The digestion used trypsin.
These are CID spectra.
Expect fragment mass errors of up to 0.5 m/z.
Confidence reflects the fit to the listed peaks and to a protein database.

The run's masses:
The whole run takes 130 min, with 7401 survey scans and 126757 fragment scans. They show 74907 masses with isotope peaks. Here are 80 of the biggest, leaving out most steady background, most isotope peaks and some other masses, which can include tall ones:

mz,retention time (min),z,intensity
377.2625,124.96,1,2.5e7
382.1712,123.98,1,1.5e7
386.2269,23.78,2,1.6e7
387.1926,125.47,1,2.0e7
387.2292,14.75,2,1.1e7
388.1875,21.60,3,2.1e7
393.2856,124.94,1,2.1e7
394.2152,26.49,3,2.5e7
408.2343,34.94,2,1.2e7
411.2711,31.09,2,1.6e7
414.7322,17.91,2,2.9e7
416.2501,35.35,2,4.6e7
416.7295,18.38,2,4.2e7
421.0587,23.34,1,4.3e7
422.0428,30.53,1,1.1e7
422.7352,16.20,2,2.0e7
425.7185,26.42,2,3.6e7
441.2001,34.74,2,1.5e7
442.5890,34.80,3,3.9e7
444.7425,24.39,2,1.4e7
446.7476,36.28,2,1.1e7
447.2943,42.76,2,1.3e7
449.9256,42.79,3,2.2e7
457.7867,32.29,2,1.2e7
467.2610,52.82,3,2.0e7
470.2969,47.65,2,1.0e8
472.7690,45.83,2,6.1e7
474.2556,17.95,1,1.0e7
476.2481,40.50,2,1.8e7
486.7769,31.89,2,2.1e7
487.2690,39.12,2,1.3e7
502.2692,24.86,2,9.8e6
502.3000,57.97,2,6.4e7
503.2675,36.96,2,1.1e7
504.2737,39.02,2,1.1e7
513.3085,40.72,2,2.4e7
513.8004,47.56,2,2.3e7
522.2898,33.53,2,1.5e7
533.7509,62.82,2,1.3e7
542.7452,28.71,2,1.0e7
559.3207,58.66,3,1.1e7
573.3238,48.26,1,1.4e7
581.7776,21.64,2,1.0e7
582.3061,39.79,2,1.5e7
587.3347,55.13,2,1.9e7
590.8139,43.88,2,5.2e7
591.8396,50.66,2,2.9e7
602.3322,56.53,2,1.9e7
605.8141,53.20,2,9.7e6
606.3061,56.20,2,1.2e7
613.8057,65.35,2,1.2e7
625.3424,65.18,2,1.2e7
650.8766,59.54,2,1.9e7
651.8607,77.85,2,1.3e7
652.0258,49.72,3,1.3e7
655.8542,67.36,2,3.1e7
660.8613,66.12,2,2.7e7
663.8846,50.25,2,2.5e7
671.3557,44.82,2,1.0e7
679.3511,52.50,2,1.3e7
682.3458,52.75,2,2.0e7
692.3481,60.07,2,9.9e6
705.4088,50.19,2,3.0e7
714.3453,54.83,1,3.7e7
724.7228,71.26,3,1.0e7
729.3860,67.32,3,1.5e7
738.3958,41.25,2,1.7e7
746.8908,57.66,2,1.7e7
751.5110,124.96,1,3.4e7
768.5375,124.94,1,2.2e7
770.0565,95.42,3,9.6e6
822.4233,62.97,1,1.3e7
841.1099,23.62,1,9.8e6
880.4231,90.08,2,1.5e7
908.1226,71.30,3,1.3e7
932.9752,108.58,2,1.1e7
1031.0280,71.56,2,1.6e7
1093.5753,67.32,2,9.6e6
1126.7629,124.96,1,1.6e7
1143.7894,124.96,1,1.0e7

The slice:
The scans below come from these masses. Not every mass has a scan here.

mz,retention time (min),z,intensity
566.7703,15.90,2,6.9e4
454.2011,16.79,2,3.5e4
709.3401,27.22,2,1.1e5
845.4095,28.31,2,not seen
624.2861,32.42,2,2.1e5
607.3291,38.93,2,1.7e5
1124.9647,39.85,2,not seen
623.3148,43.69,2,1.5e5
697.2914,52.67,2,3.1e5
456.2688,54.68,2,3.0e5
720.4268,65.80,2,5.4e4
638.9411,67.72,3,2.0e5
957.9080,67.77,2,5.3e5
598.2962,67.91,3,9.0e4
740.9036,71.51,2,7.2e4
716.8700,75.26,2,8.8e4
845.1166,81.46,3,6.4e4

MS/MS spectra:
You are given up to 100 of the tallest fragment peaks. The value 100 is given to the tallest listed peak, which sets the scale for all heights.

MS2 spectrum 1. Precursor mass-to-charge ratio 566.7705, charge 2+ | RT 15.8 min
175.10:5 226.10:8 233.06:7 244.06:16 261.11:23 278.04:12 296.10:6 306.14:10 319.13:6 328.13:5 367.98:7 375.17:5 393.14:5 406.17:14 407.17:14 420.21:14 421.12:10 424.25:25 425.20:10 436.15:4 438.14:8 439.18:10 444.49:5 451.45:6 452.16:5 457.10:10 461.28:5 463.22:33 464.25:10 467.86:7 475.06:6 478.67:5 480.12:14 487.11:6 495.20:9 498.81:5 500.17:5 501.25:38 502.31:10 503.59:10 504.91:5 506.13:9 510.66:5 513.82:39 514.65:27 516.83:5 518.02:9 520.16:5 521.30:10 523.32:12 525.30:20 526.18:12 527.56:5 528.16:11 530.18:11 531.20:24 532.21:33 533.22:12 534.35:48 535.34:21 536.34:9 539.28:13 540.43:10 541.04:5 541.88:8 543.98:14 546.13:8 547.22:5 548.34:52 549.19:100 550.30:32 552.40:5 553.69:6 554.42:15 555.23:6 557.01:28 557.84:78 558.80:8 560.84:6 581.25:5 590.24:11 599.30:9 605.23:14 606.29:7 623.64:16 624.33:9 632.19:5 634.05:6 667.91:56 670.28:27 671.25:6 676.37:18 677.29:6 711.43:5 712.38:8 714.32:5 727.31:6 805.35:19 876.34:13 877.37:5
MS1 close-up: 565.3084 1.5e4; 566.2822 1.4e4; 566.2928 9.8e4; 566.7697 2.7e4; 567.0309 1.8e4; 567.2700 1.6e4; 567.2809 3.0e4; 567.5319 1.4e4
Fragment ions: 175.10: y1 +R | 319.13: y3 +SG | 406.17: y4 +S | 463.22: y5 +G | 534.35: y6 +A | 605.23: y7 +A | 676.37: y8 +A | 805.35: y9 +E | 876.34: y10 +A | 328.13: b5 | 457.10: b6 +E | 528.16: b7 +A | 599.30: b8 +A | 670.28: b9 +A | 727.31: b10 +G | 439.18: b6-H2O | 581.25: b8-H2O | 557.84: parent-H2O²⁺ | 464.25: y5 iso1 | 535.34: y6 iso1 | 606.29: y7 iso1 | 671.25: b9 iso1 | 677.29: y8 iso1 | 877.37: y10 iso1
Putative peptide: GAGAAEAAAGSSGR
P(correct): 0.99
Could also be: none close

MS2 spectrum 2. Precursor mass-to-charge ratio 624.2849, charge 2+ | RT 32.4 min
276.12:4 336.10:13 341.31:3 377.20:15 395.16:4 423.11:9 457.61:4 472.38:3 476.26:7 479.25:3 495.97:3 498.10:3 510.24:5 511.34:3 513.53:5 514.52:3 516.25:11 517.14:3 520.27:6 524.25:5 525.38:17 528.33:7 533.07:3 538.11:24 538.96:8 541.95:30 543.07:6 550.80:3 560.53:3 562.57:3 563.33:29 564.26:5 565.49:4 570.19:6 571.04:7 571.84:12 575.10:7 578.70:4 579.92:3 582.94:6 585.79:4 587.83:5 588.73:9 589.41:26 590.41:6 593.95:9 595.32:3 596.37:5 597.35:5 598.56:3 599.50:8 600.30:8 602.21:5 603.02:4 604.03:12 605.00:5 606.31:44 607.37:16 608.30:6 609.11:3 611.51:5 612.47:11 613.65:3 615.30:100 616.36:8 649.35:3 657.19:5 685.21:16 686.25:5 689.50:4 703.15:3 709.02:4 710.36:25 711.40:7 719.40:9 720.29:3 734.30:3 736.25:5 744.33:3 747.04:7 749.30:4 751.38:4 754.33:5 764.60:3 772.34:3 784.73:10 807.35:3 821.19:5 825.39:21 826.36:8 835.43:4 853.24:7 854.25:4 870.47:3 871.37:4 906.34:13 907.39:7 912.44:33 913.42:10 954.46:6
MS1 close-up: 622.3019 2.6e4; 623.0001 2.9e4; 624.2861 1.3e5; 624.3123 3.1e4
Fragment ions: 276.12: y2 +TR | 377.20: y3 +T | 476.26: y4 +V | 563.33: y5 +S | 710.36: y6 +F | 825.39: y7 +D | 912.44: y8 +S | 525.38: y9²⁺ +H | 336.10: b3 +[Gln->pyro-Glu]-QSH | 423.11: b4 +S | 538.11: b5 +D | 685.21: b6 +F | 772.34: b7 +S | 871.37: b8 +V | 807.35: y7-H2O | 516.25: y9-H2O²⁺ | 754.33: b7-H2O | 954.46: b9-H2O | 395.16: a4 | 615.30: parent-H2O²⁺ | 538.96: b5 iso1 | 564.26: y5 iso1 | 686.25: b6 iso1 | 711.40: y6 iso1 | 826.36: y7 iso1 | 913.42: y8 iso1
Putative peptide: [Gln->pyro-Glu]-QSHSDFSVTTR
P(correct): 0.99
Could also be: none close

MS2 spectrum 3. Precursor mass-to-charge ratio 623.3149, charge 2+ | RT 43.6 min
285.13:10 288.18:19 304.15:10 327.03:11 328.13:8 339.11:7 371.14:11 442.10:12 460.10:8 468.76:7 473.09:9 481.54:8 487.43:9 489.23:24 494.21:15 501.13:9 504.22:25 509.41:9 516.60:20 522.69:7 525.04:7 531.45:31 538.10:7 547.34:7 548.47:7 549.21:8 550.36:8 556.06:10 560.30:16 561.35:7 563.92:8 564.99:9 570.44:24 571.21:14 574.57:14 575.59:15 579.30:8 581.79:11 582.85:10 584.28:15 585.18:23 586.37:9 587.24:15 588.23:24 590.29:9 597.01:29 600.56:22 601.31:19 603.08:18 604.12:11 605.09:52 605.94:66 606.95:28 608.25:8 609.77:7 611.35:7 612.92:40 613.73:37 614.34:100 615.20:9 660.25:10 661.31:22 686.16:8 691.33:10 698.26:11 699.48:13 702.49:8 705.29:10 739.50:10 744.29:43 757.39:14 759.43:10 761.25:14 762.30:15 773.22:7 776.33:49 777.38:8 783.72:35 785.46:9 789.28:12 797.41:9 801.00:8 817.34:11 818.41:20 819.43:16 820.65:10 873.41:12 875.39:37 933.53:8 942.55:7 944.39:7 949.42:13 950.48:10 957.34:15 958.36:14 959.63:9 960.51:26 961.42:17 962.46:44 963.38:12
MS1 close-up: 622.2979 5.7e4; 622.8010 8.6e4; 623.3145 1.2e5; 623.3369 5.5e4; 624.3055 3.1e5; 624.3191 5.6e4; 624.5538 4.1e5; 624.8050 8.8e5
Fragment ions: 304.15: y2 +ER | 489.23: y4 +GQ | 560.30: y5 +A | 661.31: y6 +T | 776.33: y7 +D | 962.46: y8 +W | 531.45: y9²⁺ +V | 757.39: b7 | 942.55: b9 +GQ | 944.39: y8-H2O | 614.34: parent-H2O²⁺ | 561.35: y5 iso1 | 777.38: y7 iso1 | 963.38: y8 iso1
Putative peptide: LAVWDTAGQER
P(correct): 0.99
Could also be: none close

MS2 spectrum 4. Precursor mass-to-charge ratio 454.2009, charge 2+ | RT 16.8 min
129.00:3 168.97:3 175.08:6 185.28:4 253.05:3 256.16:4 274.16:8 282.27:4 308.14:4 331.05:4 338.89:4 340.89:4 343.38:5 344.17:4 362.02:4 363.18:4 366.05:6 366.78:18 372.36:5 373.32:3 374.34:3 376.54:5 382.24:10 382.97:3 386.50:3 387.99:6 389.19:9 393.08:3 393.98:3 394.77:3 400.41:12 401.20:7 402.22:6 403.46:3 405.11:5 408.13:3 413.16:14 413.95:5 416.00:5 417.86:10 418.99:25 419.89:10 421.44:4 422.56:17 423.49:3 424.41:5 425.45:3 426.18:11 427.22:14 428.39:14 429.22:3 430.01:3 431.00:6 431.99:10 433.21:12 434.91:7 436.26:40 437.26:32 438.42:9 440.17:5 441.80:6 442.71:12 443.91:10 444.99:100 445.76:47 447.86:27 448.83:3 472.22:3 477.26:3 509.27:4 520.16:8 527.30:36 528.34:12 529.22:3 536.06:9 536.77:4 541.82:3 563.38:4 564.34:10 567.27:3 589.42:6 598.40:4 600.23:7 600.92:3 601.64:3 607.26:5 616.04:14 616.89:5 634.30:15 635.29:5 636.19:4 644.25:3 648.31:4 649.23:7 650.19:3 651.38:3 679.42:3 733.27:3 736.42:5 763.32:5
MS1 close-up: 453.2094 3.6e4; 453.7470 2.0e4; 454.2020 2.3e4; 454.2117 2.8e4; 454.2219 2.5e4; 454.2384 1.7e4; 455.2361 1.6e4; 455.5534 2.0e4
Fragment ions: 175.08: y1 +R | 389.19: y3 +DV | 520.16: y4 +M | 763.32: y6 +EN | 382.24: y6²⁺ | 733.27: b7 | 634.30: y5 or b6 | 444.99: parent-H2O²⁺
Putative peptide: GSENMDVR
P(correct): 0.80
Could also be: other (confidence 0.20)

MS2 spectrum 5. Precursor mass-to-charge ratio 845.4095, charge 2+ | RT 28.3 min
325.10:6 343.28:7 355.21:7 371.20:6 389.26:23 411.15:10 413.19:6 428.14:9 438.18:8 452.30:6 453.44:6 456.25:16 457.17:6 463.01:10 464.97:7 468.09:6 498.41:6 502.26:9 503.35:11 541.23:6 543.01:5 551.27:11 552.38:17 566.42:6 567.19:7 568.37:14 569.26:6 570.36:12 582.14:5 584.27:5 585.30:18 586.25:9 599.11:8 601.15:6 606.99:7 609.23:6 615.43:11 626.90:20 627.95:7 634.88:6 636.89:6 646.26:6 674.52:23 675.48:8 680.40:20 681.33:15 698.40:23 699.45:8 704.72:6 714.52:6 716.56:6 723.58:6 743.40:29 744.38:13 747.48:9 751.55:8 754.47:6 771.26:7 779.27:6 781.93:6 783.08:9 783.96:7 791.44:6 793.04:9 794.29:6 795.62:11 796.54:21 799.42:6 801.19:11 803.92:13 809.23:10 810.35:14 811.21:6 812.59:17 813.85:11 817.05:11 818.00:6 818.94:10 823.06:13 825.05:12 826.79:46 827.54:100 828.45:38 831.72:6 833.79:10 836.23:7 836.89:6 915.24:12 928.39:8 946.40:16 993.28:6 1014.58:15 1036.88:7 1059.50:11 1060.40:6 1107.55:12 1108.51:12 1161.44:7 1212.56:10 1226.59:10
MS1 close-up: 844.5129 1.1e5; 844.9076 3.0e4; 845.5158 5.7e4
Fragment ions: 646.26: y6 | 743.40: y7 +P | 1059.50: y11 | 428.14: b5 | 946.40: b11 | 371.20: y3-NH3 | 928.39: b11-H2O | 744.38: y7 iso1 | 1060.40: y11 iso1
Putative peptide: GPVSSTTGSGDPGNSLQK at M+1
P(correct): 0.50
Could also be: other (confidence 0.50)

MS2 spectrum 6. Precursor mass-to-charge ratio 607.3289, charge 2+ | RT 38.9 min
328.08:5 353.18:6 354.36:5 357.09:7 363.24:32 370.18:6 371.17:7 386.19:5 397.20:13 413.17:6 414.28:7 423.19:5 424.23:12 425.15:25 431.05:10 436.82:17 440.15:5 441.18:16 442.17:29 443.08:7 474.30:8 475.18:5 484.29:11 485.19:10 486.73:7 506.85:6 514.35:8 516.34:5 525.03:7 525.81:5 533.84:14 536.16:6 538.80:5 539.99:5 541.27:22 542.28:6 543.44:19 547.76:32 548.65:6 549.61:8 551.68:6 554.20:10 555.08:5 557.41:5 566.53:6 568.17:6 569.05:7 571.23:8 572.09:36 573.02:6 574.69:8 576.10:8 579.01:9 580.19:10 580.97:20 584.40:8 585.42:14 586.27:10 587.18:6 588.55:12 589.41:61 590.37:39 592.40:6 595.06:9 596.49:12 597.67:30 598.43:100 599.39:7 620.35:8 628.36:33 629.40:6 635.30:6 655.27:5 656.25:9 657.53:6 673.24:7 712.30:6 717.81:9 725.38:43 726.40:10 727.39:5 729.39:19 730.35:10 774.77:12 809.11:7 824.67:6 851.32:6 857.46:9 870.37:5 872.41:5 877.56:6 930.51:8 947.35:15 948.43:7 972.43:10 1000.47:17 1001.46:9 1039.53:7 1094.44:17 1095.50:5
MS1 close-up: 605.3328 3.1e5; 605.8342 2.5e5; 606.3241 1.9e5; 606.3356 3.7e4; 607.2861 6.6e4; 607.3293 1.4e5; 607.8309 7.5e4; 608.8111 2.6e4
Fragment ions: 484.29: y4 | 541.27: y5 +G | 628.36: y6 +S | 729.39: y7 +T | 857.46: y8 +Q | 972.43: y9 +D | 543.44: y10²⁺ +L | 579.01: y11²⁺ +A | 357.09: b4 | 673.24: b7 +QTS | 1039.53: b11 | 370.18: y3-NH3 | 568.17: b6-H2O | 655.27: b7-H2O | 656.25: b7-NH3 | 598.43: parent-H2O²⁺ | 542.28: y5 iso1 | 629.40: y6 iso1
Putative peptide: GALDQTSGPVLR
P(correct): 0.99
Could also be: none close

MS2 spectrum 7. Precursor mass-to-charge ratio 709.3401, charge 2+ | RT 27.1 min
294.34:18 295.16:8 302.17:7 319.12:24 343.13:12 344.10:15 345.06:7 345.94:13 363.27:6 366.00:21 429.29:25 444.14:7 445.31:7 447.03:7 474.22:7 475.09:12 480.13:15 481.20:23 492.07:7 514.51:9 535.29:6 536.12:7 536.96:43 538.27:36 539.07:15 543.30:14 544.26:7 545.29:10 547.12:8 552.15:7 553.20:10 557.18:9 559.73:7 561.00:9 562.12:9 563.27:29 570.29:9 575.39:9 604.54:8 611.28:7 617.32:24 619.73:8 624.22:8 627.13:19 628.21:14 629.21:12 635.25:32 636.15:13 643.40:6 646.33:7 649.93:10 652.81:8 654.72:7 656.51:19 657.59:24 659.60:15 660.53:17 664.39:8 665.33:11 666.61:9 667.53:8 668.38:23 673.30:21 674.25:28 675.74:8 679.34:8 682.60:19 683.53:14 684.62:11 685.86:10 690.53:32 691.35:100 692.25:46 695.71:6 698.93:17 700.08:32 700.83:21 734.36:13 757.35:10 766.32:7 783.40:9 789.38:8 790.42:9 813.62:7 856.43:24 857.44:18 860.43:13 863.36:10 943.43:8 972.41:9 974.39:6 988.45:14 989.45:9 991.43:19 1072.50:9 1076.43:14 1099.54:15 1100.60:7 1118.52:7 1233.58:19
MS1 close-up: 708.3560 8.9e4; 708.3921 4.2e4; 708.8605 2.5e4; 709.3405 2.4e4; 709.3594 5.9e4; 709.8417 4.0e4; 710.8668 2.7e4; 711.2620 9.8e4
Fragment ions: 319.12: y3 +GDK | 475.09: y5 +GV | 635.25: y6 +C[Carbamidomethyl] | 734.36: y7 +V | 863.36: y8 +E | 991.43: y9 +Q | 1233.58: y12 +GGQ | 652.81: y13²⁺ +A | 783.40: b8 | 943.43: b9 +C[Carbamidomethyl] | 1099.54: b11 +GV | 302.17: y3-NH3 | 974.39: y9-NH3 | 538.27: b6-NH3 | 766.32: b8-NH3 | 617.32: y12²⁺ or y6-H2O | 700.08: parent-H2O²⁺ | 539.07: b6-NH3 iso1 | 636.15: y6 iso1 | 1100.60: b11 iso1
Putative peptide: IAGGQQEVC[Carbamidomethyl]GVGDK
P(correct): 0.99
Could also be: none close

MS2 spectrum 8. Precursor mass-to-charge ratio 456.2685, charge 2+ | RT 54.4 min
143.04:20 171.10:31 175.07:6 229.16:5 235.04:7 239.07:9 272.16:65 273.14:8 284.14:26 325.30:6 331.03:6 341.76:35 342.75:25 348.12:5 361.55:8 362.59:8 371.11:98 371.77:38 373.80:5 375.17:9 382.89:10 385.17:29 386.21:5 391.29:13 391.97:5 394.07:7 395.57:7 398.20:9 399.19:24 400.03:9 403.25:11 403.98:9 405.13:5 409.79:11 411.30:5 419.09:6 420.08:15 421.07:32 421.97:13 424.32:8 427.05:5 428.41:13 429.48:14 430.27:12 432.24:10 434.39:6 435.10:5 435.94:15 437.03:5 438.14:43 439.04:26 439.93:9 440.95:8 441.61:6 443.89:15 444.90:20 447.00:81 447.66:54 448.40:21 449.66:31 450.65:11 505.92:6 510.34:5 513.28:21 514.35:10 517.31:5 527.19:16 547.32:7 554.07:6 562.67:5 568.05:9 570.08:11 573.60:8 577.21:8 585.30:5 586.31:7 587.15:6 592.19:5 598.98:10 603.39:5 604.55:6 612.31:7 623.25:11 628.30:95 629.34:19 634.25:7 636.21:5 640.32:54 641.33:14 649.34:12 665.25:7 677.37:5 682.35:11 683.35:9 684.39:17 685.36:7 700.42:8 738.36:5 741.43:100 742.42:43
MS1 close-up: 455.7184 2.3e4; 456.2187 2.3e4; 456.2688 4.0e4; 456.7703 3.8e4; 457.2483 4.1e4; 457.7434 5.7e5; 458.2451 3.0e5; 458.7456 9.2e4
Fragment ions: 175.07: y1 +R | 272.16: y2 +P | 385.17: y3 +L | 513.28: y4 +Q | 628.30: y5 +D | 741.43: y6 +L | 371.11: y6²⁺ | 171.10: b2 +GI | 284.14: b3 +L | 399.19: b4 +D | 527.19: b5 +Q | 640.32: b6 +L | 143.04: a2 | 612.31: a6 | 447.00: parent-H2O²⁺ | 386.21: y3 iso1 | 400.03: b4 iso1 | 514.35: y4 iso1 | 629.34: y5 iso1 | 641.33: b6 iso1 | 742.42: y6 iso1
Putative peptide: GILDQLPR
P(correct): 0.98
Could also be: none close

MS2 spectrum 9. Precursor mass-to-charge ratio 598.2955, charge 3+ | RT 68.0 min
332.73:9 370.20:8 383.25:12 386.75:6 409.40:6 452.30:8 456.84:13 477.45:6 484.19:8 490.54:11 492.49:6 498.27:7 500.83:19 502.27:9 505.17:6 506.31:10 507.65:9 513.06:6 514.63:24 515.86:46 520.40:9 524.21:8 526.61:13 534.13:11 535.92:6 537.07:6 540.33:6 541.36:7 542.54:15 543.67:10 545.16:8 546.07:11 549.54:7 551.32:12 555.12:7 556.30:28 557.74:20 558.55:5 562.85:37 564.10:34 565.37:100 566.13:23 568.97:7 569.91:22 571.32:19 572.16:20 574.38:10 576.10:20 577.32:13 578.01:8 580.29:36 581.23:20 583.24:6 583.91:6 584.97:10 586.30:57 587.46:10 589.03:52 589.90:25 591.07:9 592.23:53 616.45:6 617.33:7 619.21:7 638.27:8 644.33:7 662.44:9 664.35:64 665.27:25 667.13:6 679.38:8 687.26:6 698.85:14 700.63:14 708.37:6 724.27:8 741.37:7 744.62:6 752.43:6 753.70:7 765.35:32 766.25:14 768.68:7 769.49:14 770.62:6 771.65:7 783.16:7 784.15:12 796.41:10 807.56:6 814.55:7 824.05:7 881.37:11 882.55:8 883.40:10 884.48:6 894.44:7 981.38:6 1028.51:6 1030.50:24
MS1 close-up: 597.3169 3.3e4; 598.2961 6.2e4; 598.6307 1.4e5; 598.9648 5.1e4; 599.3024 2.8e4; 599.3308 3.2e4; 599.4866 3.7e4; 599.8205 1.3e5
Fragment ions: 452.30: y4 | 664.35: y6 +PD | 765.35: y7 +T | 456.84: y8²⁺ +F | 557.74: y10²⁺ +SD | 679.38: b6 | 881.37: b8 +SD | 1028.51: b9 +F | 565.37: b10²⁺ +T | 824.05: b15²⁺ | 514.63: b9²⁺ or y9²⁺ | 592.23: parent-H2O³⁺ | 665.27: y6 iso1 | 882.55: b8 iso1
Putative peptide: THVDILSDFTPDFGTK
P(correct): 0.99
Could also be: none close

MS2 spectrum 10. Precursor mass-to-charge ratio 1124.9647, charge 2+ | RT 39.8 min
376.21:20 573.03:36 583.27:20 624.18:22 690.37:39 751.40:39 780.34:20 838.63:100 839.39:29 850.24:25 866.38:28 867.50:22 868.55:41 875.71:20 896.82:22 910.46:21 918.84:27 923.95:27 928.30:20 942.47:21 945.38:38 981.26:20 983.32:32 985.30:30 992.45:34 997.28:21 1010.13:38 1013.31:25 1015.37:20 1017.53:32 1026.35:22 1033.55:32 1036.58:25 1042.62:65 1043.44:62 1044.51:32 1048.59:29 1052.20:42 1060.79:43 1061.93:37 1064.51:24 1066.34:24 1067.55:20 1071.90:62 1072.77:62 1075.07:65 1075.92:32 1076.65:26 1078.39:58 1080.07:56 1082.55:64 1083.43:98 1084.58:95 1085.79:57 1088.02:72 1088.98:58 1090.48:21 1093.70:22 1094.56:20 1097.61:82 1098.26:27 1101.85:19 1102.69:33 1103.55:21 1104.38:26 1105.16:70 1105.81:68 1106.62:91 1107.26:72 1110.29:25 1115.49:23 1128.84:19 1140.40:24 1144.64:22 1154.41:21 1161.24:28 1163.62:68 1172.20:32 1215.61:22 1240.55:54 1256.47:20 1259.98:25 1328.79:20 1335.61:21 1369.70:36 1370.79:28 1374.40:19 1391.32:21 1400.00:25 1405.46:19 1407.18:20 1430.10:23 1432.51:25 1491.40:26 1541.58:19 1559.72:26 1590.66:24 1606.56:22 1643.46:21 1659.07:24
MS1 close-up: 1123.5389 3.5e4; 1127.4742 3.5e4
Fragment ions: 376.21: y3 +NSR | 690.37: y6 +SVQ | 1240.55: y10 | 1369.70: y11 +E | 945.38: y17²⁺ | 1559.72: b16 | 1154.41: b13-H2O | 1541.58: b16-H2O | 1370.79: y11 iso1
Putative peptide: SGSGAAGDGGYEYEEESVQNSR
P(correct): 0.90
Could also be: none close

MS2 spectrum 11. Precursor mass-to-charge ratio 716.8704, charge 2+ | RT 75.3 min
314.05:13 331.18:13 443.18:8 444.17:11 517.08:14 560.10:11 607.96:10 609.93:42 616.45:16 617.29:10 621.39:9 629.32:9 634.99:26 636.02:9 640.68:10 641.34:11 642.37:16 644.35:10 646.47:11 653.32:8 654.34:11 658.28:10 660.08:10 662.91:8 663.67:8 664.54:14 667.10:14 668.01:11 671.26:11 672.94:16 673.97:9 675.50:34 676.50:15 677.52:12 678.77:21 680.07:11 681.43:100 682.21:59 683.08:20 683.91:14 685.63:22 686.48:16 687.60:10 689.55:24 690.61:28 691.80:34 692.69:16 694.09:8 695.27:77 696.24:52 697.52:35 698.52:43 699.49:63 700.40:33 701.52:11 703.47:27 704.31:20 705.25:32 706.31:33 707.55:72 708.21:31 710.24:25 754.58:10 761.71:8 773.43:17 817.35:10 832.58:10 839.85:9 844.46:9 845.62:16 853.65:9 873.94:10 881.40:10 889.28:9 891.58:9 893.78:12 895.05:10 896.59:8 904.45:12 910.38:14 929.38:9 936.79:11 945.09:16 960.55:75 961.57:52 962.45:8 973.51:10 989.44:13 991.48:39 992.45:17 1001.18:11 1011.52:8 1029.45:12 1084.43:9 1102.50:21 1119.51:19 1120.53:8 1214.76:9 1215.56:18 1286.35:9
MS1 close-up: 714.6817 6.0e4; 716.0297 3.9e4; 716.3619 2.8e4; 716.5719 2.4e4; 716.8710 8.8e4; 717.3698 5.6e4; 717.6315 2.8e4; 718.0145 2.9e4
Fragment ions: 331.18: y3 +IAK | 444.17: y4 +I | 644.35: y6 +EA | 773.43: y7 +E | 904.45: y8 +M | 991.48: y9 +S | 1119.51: y10 +Q | 609.93: y11²⁺ +V | 314.05: b3 +DVV | 989.44: b9 | 1102.50: b10 +I | 1215.56: b11 +I | 642.37: b6-H2O | 1084.43: b10-H2O | 707.55: parent-H2O²⁺ | 992.45: y9 iso1 | 1120.53: y10 iso1
Putative peptide: DVVQSMEEAIIAK
P(correct): 0.99
Could also be: none close

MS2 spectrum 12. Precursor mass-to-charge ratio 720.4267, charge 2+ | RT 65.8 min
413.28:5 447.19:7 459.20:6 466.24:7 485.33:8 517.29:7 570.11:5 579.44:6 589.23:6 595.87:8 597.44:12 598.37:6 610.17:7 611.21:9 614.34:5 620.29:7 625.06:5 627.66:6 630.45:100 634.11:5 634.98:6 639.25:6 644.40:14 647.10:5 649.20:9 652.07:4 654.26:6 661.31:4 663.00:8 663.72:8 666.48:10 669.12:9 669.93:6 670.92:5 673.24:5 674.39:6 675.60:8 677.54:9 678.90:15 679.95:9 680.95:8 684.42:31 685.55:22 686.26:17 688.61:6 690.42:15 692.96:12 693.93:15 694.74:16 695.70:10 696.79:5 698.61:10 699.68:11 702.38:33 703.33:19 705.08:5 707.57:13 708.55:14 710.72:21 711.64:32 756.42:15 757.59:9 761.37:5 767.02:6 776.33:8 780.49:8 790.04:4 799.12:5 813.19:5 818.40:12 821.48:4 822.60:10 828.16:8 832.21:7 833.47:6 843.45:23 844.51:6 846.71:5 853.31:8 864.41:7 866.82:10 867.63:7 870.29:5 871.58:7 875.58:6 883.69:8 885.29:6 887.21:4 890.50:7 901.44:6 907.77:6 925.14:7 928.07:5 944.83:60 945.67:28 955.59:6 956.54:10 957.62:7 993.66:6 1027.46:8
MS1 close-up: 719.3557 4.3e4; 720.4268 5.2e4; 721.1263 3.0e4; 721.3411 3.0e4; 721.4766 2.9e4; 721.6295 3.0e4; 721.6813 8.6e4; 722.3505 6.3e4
Fragment ions: 447.19: y4 | 756.42: y7 +PVI | 843.45: y8 +S | 956.54: y9 +L | 413.28: b4 | 597.44: b6 +AL | 684.42: b7 +S | 993.66: b10 +PVI | 466.24: b5-H2O | 579.44: b6-H2O | 666.48: b7-H2O | 711.64: parent-H2O²⁺ | 757.59: y7 iso1 | 844.51: y8 iso1 | 957.62: y9 iso1
Putative peptide: SLVIALSPVIDNAK
P(correct): 0.90
Could also be: none close

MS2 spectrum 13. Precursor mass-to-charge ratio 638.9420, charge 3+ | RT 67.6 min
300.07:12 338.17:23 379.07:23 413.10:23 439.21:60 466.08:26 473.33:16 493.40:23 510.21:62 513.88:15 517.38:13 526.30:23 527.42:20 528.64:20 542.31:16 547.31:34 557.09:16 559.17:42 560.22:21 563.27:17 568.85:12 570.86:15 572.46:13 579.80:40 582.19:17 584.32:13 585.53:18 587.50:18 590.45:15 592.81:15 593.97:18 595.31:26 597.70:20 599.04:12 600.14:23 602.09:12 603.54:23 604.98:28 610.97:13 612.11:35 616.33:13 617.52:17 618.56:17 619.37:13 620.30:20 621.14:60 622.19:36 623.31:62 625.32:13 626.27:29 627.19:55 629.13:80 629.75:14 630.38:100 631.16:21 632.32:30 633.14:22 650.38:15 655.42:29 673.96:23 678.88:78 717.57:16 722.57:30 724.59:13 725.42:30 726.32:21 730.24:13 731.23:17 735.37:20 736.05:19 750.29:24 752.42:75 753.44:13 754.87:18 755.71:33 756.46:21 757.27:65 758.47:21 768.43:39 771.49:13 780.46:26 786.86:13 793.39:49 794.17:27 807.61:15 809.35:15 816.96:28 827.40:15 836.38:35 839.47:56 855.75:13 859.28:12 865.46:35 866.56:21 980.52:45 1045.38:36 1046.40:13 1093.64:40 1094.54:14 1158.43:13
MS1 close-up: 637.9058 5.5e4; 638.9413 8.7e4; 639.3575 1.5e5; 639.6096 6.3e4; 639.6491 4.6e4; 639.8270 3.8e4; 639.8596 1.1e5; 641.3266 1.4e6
Fragment ions: 466.08: y3 +MC[Carbamidomethyl]R | 629.13: y4 +Y | 757.27: y5 +Q | 528.64: y8²⁺ +DAI | 592.81: y9²⁺ +Q | 650.38: y10²⁺ +D | 678.88: y11²⁺ +G | 735.37: y12²⁺ +L | 559.17: b5 | 616.33: b6 +G | 731.23: b7 +D | 859.28: b8 +Q | 1045.38: b10 +DA | 1158.43: b11 +I | 579.80: b11²⁺ | 725.42: b13²⁺ +QY | 758.47: y5 iso1 | 1046.40: b10 iso1
Putative peptide: GSDWLGDQDAIQYMC[Carbamidomethyl]R
P(correct): 0.99
Could also be: none close

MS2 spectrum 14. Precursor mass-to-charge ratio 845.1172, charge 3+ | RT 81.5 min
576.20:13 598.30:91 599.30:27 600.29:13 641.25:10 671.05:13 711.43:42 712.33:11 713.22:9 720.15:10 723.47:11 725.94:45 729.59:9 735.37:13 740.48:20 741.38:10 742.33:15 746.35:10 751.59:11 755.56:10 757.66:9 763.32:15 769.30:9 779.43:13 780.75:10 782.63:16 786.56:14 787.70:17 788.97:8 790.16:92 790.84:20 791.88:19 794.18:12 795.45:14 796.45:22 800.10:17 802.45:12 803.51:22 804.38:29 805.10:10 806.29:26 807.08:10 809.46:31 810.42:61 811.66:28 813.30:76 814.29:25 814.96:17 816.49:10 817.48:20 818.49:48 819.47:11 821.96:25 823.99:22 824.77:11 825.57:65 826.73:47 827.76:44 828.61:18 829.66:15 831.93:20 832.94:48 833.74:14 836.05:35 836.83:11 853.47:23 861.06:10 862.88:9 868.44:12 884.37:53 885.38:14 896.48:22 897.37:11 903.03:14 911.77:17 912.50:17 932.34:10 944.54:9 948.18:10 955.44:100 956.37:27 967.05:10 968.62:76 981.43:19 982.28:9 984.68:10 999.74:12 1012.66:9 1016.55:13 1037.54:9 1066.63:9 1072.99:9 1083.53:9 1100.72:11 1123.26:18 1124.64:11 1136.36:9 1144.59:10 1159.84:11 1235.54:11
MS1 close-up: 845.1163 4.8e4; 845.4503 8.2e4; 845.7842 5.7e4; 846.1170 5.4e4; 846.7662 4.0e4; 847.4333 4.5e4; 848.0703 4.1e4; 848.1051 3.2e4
Fragment ions: 598.30: y5 | 711.43: y6 +I | 810.42: y7 +V | 1066.63: y10 +GQA | 725.94: y14²⁺ | 790.16: y15²⁺ +Q | 825.57: y16²⁺ +A | 861.06: y17²⁺ +A | 896.48: y18²⁺ +A | 742.33: b9 | 813.30: b10 +A | 884.37: b11 +A | 955.44: b12 +A | 1083.53: b13 +Q | 968.62: b22²⁺ | 1123.26: b25²⁺ +PLV | 599.30: y5 iso1 | 712.33: y6 iso1 | 814.29: b10 iso1 | 885.38: b11 iso1 | 956.37: b12 iso1
Putative peptide: [Acetyl]-ADSAAAAAAAAAQPSTVGQAVIPLVNR
P(correct): 0.90
Could also be: none close

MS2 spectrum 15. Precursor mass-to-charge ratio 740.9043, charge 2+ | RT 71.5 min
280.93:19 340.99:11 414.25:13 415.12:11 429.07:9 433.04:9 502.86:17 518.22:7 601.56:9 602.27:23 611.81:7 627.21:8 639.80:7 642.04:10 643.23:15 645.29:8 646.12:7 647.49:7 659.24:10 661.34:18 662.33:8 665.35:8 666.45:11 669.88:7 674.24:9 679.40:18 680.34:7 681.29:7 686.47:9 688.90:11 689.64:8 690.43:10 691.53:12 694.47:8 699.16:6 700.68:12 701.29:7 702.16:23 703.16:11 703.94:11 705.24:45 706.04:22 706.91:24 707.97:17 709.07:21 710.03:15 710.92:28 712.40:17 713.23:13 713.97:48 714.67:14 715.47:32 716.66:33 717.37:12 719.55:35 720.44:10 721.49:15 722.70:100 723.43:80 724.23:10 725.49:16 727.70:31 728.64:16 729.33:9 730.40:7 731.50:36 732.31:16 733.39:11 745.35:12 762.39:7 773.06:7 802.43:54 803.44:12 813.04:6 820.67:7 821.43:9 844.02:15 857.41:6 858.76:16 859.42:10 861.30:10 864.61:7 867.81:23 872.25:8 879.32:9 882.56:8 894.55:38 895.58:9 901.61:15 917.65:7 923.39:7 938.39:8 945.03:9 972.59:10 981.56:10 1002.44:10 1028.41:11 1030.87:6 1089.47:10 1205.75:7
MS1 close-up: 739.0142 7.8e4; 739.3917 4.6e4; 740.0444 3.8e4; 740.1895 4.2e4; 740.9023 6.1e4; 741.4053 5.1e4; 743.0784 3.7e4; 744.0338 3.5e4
Fragment ions: 602.27: y5 | 715.47: y6 +L | 802.43: y7 +S | 901.61: y8 +V | 1002.44: y9 +T | 1089.47: y10 +S | 679.40: b6 | 879.32: b8 +SL | 1205.75: b11 +NVI | 661.34: b6-H2O | 731.50: parent-H2O²⁺ | 662.33: b6-H2O iso1 | 680.34: b6 iso1 | 803.44: y7 iso1
Putative peptide: DYLSTVSLNVITR
P(correct): 0.90
Could also be: none close

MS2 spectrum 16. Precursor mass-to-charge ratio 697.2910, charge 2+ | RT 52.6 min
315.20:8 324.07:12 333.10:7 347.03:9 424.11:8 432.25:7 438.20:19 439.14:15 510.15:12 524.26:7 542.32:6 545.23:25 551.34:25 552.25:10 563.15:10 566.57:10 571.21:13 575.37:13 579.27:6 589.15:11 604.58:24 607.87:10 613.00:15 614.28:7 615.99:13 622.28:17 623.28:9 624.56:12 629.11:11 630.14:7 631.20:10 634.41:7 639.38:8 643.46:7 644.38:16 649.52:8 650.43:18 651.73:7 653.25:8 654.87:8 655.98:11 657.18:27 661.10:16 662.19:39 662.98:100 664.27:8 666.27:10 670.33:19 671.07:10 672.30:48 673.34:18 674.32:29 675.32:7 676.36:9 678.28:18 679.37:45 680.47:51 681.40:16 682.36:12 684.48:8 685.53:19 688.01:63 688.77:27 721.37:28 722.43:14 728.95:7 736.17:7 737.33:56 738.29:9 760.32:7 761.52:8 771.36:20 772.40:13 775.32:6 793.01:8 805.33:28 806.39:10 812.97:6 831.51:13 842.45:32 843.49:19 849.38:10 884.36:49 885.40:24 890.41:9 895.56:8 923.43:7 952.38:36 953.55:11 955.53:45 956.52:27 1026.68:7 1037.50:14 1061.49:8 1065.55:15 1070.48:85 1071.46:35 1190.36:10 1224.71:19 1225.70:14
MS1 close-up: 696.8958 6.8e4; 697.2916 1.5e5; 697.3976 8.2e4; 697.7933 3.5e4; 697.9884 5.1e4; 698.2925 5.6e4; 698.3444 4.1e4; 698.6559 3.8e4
Fragment ions: 333.10: y3 +EGK | 432.25: y4 +V | 563.15: y5 +M | 650.43: y6 +S | 737.33: y7 +S | 884.36: y8 +F | 955.53: y9 +A | 1070.48: y10 +D | 615.99: y11²⁺ +C[Carbamidomethyl] | 324.07: b2 +YC[Carbamidomethyl] | 439.14: b3 +D | 510.15: b4 +A | 657.18: b5 +F | 1061.49: b9 | 1190.36: b10 +E | 315.20: y3-H2O | 545.23: y5-H2O | 688.01: parent-H2O²⁺ | 738.29: y7 iso1 | 885.40: y8 iso1 | 956.52: y9 iso1 | 1071.46: y10 iso1
Putative peptide: YC[Carbamidomethyl]DAFSSMVEGK
P(correct): 0.99
Could also be: none close

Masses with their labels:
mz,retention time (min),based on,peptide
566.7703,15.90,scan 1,GAGAAEAAAGSSGR
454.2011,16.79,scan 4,GSENMDVR (uncertain)
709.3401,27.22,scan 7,IAGGQQEVC[Carbamidomethyl]GVGDK
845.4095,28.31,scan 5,GPVSSTTGSGDPGNSLQK at M+1 (uncertain)
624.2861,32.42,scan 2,[Gln->pyro-Glu]-QSHSDFSVTTR
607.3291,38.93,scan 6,GALDQTSGPVLR
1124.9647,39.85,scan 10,SGSGAAGDGGYEYEEESVQNSR
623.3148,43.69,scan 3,LAVWDTAGQER
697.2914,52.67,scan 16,YC[Carbamidomethyl]DAFSSMVEGK
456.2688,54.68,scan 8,GILDQLPR
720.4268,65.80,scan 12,SLVIALSPVIDNAK
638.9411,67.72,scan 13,GSDWLGDQDAIQYMC[Carbamidomethyl]R
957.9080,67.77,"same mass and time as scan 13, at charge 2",GSDWLGDQDAIQYMC[Carbamidomethyl]R
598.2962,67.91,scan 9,THVDILSDFTPDFGTK
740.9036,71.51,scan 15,DYLSTVSLNVITR
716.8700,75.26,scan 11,DVVQSMEEAIIAK
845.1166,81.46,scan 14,[Acetyl]-ADSAAAAAAAAAQPSTVGQAVIPLVNR